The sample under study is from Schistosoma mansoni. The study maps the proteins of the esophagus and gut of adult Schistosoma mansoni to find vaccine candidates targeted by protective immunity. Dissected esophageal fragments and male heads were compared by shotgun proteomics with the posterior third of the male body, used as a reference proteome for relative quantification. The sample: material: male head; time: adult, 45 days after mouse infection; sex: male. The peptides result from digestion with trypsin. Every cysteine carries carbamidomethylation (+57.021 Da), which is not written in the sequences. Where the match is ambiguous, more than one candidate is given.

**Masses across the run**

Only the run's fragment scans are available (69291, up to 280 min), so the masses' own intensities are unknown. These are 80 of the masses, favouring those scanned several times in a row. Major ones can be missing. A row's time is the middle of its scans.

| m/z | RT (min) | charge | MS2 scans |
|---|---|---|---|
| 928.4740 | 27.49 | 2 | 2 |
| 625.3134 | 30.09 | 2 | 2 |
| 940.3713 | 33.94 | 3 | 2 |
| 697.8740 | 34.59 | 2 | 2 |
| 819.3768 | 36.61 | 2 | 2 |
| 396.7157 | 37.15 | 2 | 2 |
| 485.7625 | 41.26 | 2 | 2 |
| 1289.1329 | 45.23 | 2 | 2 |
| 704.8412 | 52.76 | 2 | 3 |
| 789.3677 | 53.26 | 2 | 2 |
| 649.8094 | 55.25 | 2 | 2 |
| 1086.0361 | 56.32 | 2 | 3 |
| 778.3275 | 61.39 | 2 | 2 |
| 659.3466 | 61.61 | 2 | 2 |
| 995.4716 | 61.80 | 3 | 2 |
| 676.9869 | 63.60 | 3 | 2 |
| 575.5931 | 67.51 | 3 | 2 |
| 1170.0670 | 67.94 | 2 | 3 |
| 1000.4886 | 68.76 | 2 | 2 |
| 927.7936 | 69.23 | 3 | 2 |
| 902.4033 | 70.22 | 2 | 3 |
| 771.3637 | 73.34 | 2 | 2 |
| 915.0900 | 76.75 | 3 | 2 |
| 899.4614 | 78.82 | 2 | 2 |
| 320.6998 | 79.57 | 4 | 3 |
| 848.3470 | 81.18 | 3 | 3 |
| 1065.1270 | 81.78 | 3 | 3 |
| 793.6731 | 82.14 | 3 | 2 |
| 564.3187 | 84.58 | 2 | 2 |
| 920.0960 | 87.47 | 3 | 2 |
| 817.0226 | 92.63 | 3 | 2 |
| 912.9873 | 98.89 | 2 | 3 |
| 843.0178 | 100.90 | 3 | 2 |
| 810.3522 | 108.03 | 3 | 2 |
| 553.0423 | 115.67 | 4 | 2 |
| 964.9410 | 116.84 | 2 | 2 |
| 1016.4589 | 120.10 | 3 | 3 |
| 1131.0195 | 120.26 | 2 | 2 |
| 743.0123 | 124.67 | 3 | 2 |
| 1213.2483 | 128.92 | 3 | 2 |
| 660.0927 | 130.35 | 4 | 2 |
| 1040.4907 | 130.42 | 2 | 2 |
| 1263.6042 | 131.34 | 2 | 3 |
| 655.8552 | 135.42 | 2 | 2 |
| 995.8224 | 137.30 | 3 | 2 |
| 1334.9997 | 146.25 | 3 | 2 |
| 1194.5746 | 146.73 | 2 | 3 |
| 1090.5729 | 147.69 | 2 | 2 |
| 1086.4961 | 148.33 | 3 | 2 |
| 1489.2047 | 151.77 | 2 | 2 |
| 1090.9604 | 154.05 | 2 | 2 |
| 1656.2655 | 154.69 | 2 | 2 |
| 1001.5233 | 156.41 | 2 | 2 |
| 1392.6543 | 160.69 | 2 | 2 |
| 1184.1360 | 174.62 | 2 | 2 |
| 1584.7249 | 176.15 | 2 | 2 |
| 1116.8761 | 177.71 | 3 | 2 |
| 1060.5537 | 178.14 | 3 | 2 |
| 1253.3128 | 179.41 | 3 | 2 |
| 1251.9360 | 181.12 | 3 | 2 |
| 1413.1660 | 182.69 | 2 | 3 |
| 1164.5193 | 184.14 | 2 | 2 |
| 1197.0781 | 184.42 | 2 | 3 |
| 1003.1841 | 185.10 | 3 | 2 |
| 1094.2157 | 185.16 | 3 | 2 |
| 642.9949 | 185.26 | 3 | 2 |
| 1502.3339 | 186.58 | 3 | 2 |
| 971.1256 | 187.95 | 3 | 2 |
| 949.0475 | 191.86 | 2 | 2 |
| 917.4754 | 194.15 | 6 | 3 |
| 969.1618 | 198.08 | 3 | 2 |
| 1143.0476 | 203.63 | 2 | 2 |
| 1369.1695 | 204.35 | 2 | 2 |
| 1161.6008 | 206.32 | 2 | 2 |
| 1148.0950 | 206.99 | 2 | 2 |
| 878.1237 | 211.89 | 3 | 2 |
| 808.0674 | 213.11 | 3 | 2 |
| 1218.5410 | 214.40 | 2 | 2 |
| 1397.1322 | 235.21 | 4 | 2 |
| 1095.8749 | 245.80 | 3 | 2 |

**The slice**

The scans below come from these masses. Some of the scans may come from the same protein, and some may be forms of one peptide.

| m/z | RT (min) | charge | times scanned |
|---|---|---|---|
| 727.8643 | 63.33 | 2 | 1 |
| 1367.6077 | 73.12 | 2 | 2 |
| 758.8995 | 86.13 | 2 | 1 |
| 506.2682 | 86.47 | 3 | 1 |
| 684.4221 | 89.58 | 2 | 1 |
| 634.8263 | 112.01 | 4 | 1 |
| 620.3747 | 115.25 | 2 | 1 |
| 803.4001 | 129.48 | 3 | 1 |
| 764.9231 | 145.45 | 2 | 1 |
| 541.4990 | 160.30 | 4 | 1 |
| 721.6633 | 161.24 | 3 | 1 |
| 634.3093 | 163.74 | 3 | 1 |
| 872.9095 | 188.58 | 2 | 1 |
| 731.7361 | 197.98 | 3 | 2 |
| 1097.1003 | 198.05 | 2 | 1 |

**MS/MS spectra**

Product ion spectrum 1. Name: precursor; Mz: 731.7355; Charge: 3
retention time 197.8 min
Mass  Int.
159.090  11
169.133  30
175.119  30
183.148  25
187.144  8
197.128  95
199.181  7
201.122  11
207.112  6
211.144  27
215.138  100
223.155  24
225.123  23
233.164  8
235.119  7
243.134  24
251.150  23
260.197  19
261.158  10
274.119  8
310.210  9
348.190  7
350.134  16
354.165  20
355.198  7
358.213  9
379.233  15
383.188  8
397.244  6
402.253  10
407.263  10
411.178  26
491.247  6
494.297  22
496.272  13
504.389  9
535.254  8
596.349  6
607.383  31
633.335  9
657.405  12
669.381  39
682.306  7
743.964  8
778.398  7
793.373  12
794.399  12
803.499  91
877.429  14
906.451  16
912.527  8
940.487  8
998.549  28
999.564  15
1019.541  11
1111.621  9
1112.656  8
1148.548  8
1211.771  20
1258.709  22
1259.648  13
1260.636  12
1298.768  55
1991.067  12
Fragment ions: 260.197 is y2, 407.263 is y3, 494.297 is y4, 607.383 is y5, 803.499 is y7, 402.253 is y7²⁺, 1298.768 is y12, 243.134 is b2, 225.123 is b2-H2O, 354.165 is b3-H2O, 877.429 is b7-H2O, 215.138 is a2, 310.210 is int. IPV, 348.190 is int. LSF, 397.244 is int. PVLS, 411.178 is int. CIH, 496.272 is int. PDGII
Match: ELEICIHPDGIIPVLSFLK
Match probability: 90%

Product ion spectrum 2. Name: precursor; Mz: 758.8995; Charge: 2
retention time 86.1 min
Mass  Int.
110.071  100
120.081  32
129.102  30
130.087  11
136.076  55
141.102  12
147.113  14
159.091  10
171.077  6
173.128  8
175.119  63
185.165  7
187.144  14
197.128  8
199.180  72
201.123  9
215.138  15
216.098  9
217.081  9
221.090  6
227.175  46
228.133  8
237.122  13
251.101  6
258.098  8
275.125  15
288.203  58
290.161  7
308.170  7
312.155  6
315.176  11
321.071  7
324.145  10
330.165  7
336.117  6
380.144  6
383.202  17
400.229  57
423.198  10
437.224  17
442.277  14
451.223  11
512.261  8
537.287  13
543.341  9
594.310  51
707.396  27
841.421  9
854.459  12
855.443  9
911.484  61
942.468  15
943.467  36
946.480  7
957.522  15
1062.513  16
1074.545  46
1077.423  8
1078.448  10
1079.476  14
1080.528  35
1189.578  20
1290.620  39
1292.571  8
Fragment ions: 175.119 is y1, 400.229 is y3, 537.287 is y4, 594.310 is y5, 707.396 is y6, 854.459 is y7, 911.484 is y8, 1074.545 is y9, 1189.578 is y10, 1290.620 is y11, 227.175 is b2, 383.202 is y3-NH3, 199.180 is a2, 187.144 is int. LT-CO, 197.128 is int. LT-H2O, 215.138 is int. LT, 217.081 is int. TD, 221.090 is int. YG, 308.170 is int. IGH, 312.155 is int. LTD-H2O, 330.165 is int. LTD, 336.117 is int. DYG, 380.144 is int. TDY, 110.071 is imm(H), 120.081 is imm(F), 136.076 is imm(Y)
Match: ILTDYGFIGHPQR
Match probability: 99%

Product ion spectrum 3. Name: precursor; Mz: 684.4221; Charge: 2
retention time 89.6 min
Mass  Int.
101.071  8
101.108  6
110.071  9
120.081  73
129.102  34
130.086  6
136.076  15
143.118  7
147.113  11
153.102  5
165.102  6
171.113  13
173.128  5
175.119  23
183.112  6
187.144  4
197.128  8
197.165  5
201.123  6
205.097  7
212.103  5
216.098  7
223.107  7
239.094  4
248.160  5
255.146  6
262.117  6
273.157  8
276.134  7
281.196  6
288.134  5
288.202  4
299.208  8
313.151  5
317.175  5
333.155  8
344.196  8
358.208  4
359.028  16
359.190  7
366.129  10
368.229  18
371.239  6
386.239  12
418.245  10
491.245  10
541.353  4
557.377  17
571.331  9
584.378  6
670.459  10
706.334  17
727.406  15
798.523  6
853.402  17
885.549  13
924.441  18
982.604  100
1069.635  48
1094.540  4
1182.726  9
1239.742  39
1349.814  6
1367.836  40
Fragment ions: 175.119 is y1, 288.202 is y2, 557.377 is y5, 670.459 is y6, 798.523 is y7, 885.549 is y8, 982.604 is y9, 1069.635 is y10, 1182.726 is y11, 1239.742 is y12, 299.208 is b3, 386.239 is b4, 281.196 is b3-H2O, 368.229 is b4-H2O, 101.108 is a1, 1367.836 is precursor, 313.151 is int. PSQ, 101.071 is imm(Q)
Match: KGLSPSQIGVILR
Match probability: 99%
Probable co-eluting peptide: AGFGLAFSQDQTK, charge 2, m/z 685.34; its peaks: 147.113 is y1, 248.160 is y2, 276.134 is b3, 333.155 is b4, 491.245 is y4, 706.334 is y6, 853.402 is y7, 924.441 is y8, 1094.540 is y10

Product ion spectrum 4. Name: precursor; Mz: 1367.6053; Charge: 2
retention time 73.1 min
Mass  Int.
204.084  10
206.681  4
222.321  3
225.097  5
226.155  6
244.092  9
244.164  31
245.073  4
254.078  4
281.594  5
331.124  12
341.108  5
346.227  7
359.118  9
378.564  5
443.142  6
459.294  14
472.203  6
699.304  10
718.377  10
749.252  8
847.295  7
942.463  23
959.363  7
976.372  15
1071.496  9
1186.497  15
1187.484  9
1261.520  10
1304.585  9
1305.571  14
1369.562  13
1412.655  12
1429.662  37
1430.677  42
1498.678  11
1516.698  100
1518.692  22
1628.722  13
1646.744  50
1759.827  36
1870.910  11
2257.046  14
Fragment ions: 244.164 is y2, 459.294 is y4, 718.377 is y7, 942.463 is y9, 1071.496 is y10, 1429.662 is y13, 1516.698 is y14, 749.252 is b7, 976.372 is b9, 226.155 is y2-H2O, 1412.655 is y13-NH3, 1498.678 is y14-H2O, 1628.722 is y15-NH3, 359.118 is b4-H2O, 959.363 is b9-NH3, 225.097 is int. SH, 244.092 is int. QD, 245.073 is int. DE, 331.124 is int. SQD, 472.203 is int. DENL, 1430.677 is y13 13C
Match: DSSSQDENLLESPNFESHSGDSKPK
Match probability: 90%

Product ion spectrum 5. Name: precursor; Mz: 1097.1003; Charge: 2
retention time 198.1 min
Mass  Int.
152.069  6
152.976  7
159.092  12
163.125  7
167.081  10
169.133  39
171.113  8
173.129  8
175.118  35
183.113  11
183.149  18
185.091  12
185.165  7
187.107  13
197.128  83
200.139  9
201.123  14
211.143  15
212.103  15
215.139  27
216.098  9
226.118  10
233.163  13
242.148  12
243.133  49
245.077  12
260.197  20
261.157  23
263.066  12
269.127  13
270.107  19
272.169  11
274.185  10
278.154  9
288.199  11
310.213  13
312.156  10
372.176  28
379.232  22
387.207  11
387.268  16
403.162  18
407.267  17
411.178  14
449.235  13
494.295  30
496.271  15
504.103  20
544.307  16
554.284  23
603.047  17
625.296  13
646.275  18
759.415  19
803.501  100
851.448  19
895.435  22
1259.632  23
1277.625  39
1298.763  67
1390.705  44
Same neutral mass as scan 1, at another charge and at about the same time. The peaks in common include that scan's b2, y2, y3, y4, y7 and y12.
Fragment ions: 260.197 is y2, 407.267 is y3, 494.295 is y4, 803.501 is y7, 1298.763 is y12, 243.133 is b2, 372.176 is b3, 895.435 is b7, 1277.625 is b11, 1390.705 is b12, 215.139 is a2, 270.107 is int. PDG, 310.213 is int. IPV, 387.207 is int. ICI, 403.162 is int. EIC, 411.178 is int. CIH
Match: ELEICIHPDGIIPVLSFLK
Match probability: 90%

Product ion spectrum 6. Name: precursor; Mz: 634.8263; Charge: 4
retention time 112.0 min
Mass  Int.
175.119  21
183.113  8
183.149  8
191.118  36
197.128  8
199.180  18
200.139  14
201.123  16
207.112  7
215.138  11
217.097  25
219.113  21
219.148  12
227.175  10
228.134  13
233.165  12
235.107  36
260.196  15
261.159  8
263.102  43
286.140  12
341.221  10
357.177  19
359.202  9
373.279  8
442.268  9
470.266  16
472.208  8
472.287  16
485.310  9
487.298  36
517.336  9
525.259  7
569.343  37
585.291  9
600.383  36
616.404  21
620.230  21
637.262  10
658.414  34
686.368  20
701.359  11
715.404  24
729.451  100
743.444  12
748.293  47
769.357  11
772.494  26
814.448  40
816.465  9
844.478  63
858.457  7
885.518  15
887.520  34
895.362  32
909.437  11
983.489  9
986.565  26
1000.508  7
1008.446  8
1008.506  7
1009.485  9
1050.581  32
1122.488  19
Fragment ions: 487.298 is y4, 600.383 is y5, 715.404 is y6, 885.518 is y8, 986.565 is y9, 620.230 is b5, 748.293 is b6, 895.362 is b7, 1008.446 is b8, 1122.488 is b9, 286.140 is int. AVD, 341.221 is int. LNL
Match: CHHNAQFLNLSDITAVDIPSRK
Match probability: 90%

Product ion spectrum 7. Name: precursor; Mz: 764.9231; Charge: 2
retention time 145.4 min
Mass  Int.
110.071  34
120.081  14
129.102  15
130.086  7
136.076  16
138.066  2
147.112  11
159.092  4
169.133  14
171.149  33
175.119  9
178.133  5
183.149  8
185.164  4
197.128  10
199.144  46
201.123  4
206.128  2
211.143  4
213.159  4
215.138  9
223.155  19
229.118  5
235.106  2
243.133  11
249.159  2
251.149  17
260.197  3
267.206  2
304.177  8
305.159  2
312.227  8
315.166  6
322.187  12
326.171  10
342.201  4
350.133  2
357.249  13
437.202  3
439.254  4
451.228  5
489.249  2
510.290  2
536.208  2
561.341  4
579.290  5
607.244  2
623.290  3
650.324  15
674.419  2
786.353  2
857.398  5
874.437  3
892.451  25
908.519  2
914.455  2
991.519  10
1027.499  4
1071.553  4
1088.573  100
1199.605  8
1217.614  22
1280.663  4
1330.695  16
Fragment ions: 175.119 is y1, 322.187 is y2, 451.228 is y3, 579.290 is y4, 650.324 is y5, 892.451 is y7, 991.519 is y8, 1088.573 is y9, 1217.614 is y10, 1330.695 is y11, 199.144 is b2, 312.227 is b3, 304.177 is y2-H2O, 305.159 is y2-NH3, 874.437 is y7-H2O, 1071.553 is y9-NH3, 1199.605 is y10-H2O, 171.149 is a2, 169.133 is int. PV-CO, 185.164 is int. VI-CO, 197.128 is int. PV, 201.123 is int. VE-CO, 213.159 is int. VI, 215.138 is int. IE-CO, 229.118 is int. VE, 243.133 is int. IE, 326.171 is int. EPV, 342.201 is int. VIE, 439.254 is int. VIEP, 510.290 is int. PVELA, 120.081 is imm(F)
Match: VVIEPVELAQEFR
Match probability: 99%

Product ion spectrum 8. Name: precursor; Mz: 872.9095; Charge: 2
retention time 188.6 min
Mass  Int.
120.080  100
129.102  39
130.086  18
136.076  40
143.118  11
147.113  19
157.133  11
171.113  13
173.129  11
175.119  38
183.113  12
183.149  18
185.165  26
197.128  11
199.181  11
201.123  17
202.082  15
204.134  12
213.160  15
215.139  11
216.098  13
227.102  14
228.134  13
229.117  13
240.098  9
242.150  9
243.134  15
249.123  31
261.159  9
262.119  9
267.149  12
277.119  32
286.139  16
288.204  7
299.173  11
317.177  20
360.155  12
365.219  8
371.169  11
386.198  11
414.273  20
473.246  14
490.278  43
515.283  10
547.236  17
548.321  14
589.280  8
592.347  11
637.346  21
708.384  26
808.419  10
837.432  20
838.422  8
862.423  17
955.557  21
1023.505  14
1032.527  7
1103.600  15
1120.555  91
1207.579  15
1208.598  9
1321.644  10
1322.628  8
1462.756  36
Fragment ions: 175.119 is y1, 490.278 is y4, 637.346 is y5, 708.384 is y6, 837.432 is y7, 1023.505 is y8, 1120.555 is y9, 1321.644 is y11, 277.119 is b2, 473.246 is y4-NH3, 249.123 is a2, 371.169 is int. SPW, 120.080 is imm(F)
Match: FEFNSPWEAFPAFR
Match probability: 99%

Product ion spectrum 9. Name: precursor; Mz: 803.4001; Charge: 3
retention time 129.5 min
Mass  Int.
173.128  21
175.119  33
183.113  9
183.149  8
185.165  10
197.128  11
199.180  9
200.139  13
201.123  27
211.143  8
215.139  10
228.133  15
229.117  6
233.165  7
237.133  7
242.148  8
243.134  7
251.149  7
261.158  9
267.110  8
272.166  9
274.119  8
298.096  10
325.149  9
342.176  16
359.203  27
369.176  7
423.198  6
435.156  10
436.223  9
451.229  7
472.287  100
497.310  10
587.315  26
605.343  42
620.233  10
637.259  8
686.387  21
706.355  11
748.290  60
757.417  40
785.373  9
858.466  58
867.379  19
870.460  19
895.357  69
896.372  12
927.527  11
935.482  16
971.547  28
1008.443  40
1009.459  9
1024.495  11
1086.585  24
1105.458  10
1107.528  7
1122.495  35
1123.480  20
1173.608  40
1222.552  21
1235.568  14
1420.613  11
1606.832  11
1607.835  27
Compared with scan 6, the neutral mass is about 128.10 Da lighter. Shared peaks include that scan's b5, b6, b7, b8 and b9. Moved by the same mass: scan 6's y4 to 359.203 (y3 here), y5 to 472.287 (y4 here), y6 to 587.315 (y5 here), y8 to 757.417 (y7 here), y9 to 858.466 (y8 here).
Fragment ions: 175.119 is y1, 359.203 is y3, 472.287 is y4, 587.315 is y5, 686.387 is y6, 757.417 is y7, 858.466 is y8, 971.547 is y9, 1086.585 is y10, 1173.608 is y11, 298.096 is b2, 435.156 is b3, 620.233 is b5, 748.290 is b6, 895.357 is b7, 1008.443 is b8, 1122.495 is b9, 1235.568 is b10, 342.176 is y3-NH3, 228.133 is y4-NH3²⁺, 1105.458 is b9-NH3, 1420.613 is b12-NH3, 173.128 is int. LS-CO, 183.113 is int. LS-H2O, 183.149 is int. IP-CO, 197.128 is int. IT-H2O, 201.123 is int. LS, 211.143 is int. IP, 215.139 is int. IT, 229.117 is int. DI, 233.165 is int. FL-CO, 261.158 is int. FL
Match: CHHNAQFLNLSDITAVDIPSR
Match probability: 99%

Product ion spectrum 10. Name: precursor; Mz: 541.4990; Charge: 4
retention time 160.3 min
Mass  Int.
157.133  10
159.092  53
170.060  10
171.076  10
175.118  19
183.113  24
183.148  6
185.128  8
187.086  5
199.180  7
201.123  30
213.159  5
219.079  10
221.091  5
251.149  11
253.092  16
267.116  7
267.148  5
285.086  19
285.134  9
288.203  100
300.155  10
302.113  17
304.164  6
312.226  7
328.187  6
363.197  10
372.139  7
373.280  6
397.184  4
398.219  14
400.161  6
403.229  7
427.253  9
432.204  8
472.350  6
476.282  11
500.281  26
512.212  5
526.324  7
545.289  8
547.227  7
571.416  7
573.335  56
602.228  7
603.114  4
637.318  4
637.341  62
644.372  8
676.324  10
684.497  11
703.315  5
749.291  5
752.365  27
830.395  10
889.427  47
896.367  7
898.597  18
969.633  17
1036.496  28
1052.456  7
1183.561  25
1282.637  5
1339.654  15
Fragment ions: 175.118 is y1, 288.203 is y2, 403.229 is y3, 500.281 is y4, 637.341 is y5, 752.365 is y6, 889.427 is y7, 1036.496 is y8, 1183.561 is y9, 1282.637 is y10, 1339.654 is y11, 397.184 is b3-H2O, 512.212 is b4-H2O, 201.123 is a2, 221.091 is int. YG, 253.092 is int. HD, 285.134 is int. FH, 302.113 is int. WD, 304.164 is int. GVF, 400.161 is int. FHD, 432.204 is int. FFH, 547.227 is int. FFHD, 159.092 is imm(W)
Match: EVWDMYGVFFHDHPDLR
Match probability: 99%

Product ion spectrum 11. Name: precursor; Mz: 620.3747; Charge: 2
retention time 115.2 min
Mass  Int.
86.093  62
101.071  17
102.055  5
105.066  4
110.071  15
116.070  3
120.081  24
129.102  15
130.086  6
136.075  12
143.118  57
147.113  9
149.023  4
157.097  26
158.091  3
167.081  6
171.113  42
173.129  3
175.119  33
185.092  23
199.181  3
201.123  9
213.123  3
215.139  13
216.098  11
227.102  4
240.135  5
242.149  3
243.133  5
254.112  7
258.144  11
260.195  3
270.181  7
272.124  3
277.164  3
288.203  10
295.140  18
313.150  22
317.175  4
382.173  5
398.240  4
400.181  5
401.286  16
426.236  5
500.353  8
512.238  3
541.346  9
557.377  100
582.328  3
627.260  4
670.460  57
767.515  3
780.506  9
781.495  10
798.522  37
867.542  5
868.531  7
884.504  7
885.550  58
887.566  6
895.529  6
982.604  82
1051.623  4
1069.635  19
Relative to scan 3, this peptide measures about 128.09 Da lighter. Shared peaks include that scan's y1, y2, y5, y6, y7, y8, y9 and y10. Shifted by that mass: scan 3's b3 to 171.113 (b2 here), b4 to 258.144 (b3 here).
Fragment ions: 175.119 is y1, 288.203 is y2, 401.286 is y3, 500.353 is y4, 557.377 is y5, 670.460 is y6, 798.522 is y7, 885.550 is y8, 982.604 is y9, 1069.635 is y10, 171.113 is b2, 258.144 is b3, 158.091 is y1-NH3, 781.495 is y7-NH3, 867.542 is y8-H2O, 868.531 is y8-NH3, 1051.623 is y10-H2O, 240.135 is b3-H2O, 143.118 is a2, 129.102 is int. GV-CO, 157.097 is int. GV, 167.081 is int. SP-H2O, 173.129 is int. LS-CO, 185.092 is int. SP, 201.123 is int. LS, 216.098 is int. SQ, 242.149 is int. QI, 254.112 is int. SPS-H2O, 270.181 is int. IGV, 272.124 is int. SPS, 295.140 is int. PSQ-H2O, 313.150 is int. PSQ, 398.240 is int. QIGV, 400.181 is int. SPSQ, 426.236 is int. PSQI, 582.328 is int. PSQIGV, 101.071 is imm(Q)
Match: GLSPSQIGVILR
Match probability: 99%

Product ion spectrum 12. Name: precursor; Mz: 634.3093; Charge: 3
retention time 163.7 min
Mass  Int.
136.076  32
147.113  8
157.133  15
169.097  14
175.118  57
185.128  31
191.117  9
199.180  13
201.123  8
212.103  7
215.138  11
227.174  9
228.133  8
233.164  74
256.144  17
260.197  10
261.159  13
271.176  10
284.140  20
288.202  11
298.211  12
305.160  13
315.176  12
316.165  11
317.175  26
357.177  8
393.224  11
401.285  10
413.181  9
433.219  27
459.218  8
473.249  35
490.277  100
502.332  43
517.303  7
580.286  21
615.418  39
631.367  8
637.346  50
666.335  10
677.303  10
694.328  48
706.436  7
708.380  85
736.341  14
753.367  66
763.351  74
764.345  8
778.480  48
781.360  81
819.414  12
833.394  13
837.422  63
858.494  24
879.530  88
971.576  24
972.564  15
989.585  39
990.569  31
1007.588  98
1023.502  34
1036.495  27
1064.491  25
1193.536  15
Compared with scan 8, this peptide measures about 156.10 Da heavier. Shared peaks include that scan's y1, y4, y5, y6, y7 and y8. Moved by the same mass: that scan's b2 to 433.219 (b3 here).
Fragment ions: 175.118 is y1, 393.224 is y3, 490.277 is y4, 637.346 is y5, 708.380 is y6, 837.422 is y7, 1023.502 is y8, 433.219 is b3, 580.286 is b4, 694.328 is b5, 781.360 is b6, 1064.491 is b8, 1193.536 is b9, 305.160 is y2-NH3, 473.249 is y4-NH3, 819.414 is y7-H2O, 677.303 is b5-NH3, 763.351 is b6-H2O, 666.335 is a5, 753.367 is a6, 1036.495 is a8, 169.097 is int. PA, 256.144 is int. PW-CO, 284.140 is int. PW, 316.165 is int. AFP, 413.181 is int. PWE
Match: RFEFNSPWEAFPAFR
Match probability: 99%

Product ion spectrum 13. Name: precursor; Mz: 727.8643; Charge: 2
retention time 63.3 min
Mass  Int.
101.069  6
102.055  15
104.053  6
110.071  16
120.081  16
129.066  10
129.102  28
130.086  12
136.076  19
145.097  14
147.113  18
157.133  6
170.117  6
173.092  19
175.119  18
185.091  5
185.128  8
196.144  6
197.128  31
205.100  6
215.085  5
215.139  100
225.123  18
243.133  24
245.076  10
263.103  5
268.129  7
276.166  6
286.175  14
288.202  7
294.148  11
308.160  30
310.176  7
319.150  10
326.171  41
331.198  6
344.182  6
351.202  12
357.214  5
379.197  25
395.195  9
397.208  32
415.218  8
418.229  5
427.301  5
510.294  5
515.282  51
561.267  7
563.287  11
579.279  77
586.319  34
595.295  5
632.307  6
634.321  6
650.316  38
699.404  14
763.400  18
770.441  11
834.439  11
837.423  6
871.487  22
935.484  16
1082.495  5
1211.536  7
Fragment ions: 147.113 is y1, 310.176 is y2, 129.102 is y1-H2O, 130.086 is y1-NH3, 215.085 is b2-H2O, 205.100 is a2, 102.055 is imm(E), 104.053 is imm(M), 136.076 is imm(Y)
Match: MTADEVKEQIYK
Match probability: 60%
Other contenders: something unlisted [40%]

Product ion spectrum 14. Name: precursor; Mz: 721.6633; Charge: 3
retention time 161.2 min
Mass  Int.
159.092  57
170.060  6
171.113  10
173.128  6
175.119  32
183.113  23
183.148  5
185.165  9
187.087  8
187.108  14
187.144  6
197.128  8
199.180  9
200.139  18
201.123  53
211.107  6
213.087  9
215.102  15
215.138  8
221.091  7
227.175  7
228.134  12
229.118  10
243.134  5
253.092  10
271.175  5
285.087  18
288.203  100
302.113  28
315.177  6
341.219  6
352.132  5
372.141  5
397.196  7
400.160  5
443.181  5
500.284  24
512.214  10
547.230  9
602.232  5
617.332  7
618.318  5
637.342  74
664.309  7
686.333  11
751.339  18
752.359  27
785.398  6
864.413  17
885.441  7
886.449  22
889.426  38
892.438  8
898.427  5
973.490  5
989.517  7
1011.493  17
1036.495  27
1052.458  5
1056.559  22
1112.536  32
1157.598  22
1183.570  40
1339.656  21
Same neutral mass as scan 10, at another charge. Shared peaks include that scan's y1, y2, y4, y5, y7, y8, y9 and y11.
Fragment ions: 175.119 is y1, 288.203 is y2, 500.284 is y4, 637.342 is y5, 889.426 is y7, 1036.495 is y8, 1183.570 is y9, 1339.656 is y11, 229.118 is b2, 271.175 is y2-NH3, 211.107 is b2-H2O, 512.214 is b4-H2O, 201.123 is a2, 213.087 is int. PD, 221.091 is int. YG, 253.092 is int. HD, 302.113 is int. WD, 352.132 is int. MYG, 400.160 is int. FHD, 547.230 is int. FFHD, 159.092 is imm(W)
Match: EVWDMYGVFFHDHPDLR
Match probability: 99%

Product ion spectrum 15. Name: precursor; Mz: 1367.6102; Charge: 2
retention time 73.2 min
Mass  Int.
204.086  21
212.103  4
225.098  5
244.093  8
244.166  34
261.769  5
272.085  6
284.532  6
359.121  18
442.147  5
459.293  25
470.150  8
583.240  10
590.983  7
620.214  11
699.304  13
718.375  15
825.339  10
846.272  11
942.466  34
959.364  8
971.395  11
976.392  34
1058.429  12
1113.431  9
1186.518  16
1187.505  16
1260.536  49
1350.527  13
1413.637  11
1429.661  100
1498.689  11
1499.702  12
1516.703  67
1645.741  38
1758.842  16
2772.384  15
The same precursor as scan 4 and at about the same time. Recurring here: scan 4's b9, y2, y4, y7, y9, y13 and y14.
Fragment ions: 244.166 is y2, 459.293 is y4, 718.375 is y7, 942.466 is y9, 1429.661 is y13, 1516.703 is y14, 1645.741 is y15, 1758.842 is y16, 620.214 is b6, 976.392 is b9, 1498.689 is y14-H2O, 1499.702 is y14-NH3, 272.085 is b3-H2O, 359.121 is b4-H2O, 846.272 is b8-NH3, 959.364 is b9-NH3, 212.103 is int. PN, 225.098 is int. SH, 244.093 is int. QD
Match: DSSSQDENLLESPNFESHSGDSKPK
Match probability: 90%

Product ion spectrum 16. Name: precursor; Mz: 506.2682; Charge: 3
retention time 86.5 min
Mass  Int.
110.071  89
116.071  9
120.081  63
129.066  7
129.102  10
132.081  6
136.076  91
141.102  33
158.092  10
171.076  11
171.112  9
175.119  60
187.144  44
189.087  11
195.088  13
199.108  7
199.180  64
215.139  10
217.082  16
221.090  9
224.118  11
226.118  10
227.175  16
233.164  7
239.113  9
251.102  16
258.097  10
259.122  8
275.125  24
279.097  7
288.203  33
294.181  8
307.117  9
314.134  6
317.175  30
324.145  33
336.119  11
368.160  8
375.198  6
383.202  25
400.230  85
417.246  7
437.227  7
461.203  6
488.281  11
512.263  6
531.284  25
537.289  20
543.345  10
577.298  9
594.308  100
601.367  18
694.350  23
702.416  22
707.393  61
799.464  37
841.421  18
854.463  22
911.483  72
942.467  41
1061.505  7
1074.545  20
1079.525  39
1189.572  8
Same neutral mass as scan 2, at another charge and at about the same time. Shared peaks include scan 2's y3, y4, y5, y6, y7, y8, y9 and y10.
Fragment ions: 175.119 is y1, 400.230 is y3, 537.289 is y4, 594.308 is y5, 707.393 is y6, 854.463 is y7, 911.483 is y8, 1074.545 is y9, 1189.572 is y10, 227.175 is b2, 158.092 is y1-NH3, 383.202 is y3-NH3, 199.180 is a2, 171.112 is int. IG, 187.144 is int. LT-CO, 189.087 is int. TD-CO, 195.088 is int. GH, 215.139 is int. LT, 217.082 is int. TD, 221.090 is int. YG, 226.118 is int. PQ, 251.102 is int. DY-CO, 279.097 is int. DY, 336.119 is int. DYG, 368.160 is int. YGF, 110.071 is imm(H), 120.081 is imm(F), 136.076 is imm(Y)
Match: ILTDYGFIGHPQR
Match probability: 99%

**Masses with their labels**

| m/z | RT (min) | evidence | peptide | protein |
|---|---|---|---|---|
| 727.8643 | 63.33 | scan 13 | MTADEVKEQIYK (uncertain) | Small ribosomal subunit protein uS15 (G4VJD7), if the peptide is right |
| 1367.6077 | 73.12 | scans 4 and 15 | DSSSQDENLLESPNFESHSGDSKPK | NADH dehydrogenase [ubiquinone] iron-sulfur protein 3, mitochondrial (A0A3Q0KJ51) |
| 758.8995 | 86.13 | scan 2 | ILTDYGFIGHPQR | NADH dehydrogenase [ubiquinone] iron-sulfur protein 3, mitochondrial (A0A3Q0KJ51) |
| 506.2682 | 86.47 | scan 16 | ILTDYGFIGHPQR | NADH dehydrogenase [ubiquinone] iron-sulfur protein 3, mitochondrial (A0A3Q0KJ51) |
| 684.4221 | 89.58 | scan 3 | KGLSPSQIGVILR | Small ribosomal subunit protein uS15 (G4VJD7) |
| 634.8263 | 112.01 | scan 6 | CHHNAQFLNLSDITAVDIPSRK | NADH dehydrogenase [ubiquinone] iron-sulfur protein 3, mitochondrial (A0A3Q0KJ51) |
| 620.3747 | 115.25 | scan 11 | GLSPSQIGVILR | Small ribosomal subunit protein uS15 (G4VJD7) |
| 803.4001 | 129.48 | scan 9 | CHHNAQFLNLSDITAVDIPSR | NADH dehydrogenase [ubiquinone] iron-sulfur protein 3, mitochondrial (A0A3Q0KJ51) |
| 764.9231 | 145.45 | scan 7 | VVIEPVELAQEFR | NADH dehydrogenase [ubiquinone] iron-sulfur protein 3, mitochondrial (A0A3Q0KJ51) |
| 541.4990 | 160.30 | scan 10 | EVWDMYGVFFHDHPDLR | NADH dehydrogenase [ubiquinone] iron-sulfur protein 3, mitochondrial (A0A3Q0KJ51) |
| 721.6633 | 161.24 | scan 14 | EVWDMYGVFFHDHPDLR | NADH dehydrogenase [ubiquinone] iron-sulfur protein 3, mitochondrial (A0A3Q0KJ51) |
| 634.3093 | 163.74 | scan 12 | RFEFNSPWEAFPAFR | NADH dehydrogenase [ubiquinone] iron-sulfur protein 3, mitochondrial (A0A3Q0KJ51) |
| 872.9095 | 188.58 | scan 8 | FEFNSPWEAFPAFR | NADH dehydrogenase [ubiquinone] iron-sulfur protein 3, mitochondrial (A0A3Q0KJ51) |
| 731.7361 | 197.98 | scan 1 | ELEICIHPDGIIPVLSFLK | NADH dehydrogenase [ubiquinone] iron-sulfur protein 3, mitochondrial (A0A3Q0KJ51) |
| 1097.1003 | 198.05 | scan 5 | ELEICIHPDGIIPVLSFLK | NADH dehydrogenase [ubiquinone] iron-sulfur protein 3, mitochondrial (A0A3Q0KJ51) |

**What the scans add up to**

- Scans 1, 2, 4, 5, 6, 7, 8, 9, 10, 12, 14, 15 and 16: 9 peptides of NADH dehydrogenase [ubiquinone] iron-sulfur protein 3, mitochondrial (A0A3Q0KJ51). These scans cover residues 74-114, 160-176, 178-190 and 210-262 of its 266 residues.
- Scans 3 and 11: 2 peptides of Small ribosomal subunit protein uS15 (G4VJD7). These scans cover residues 43-55 of its 151 residues. Scan 13 may belong here too.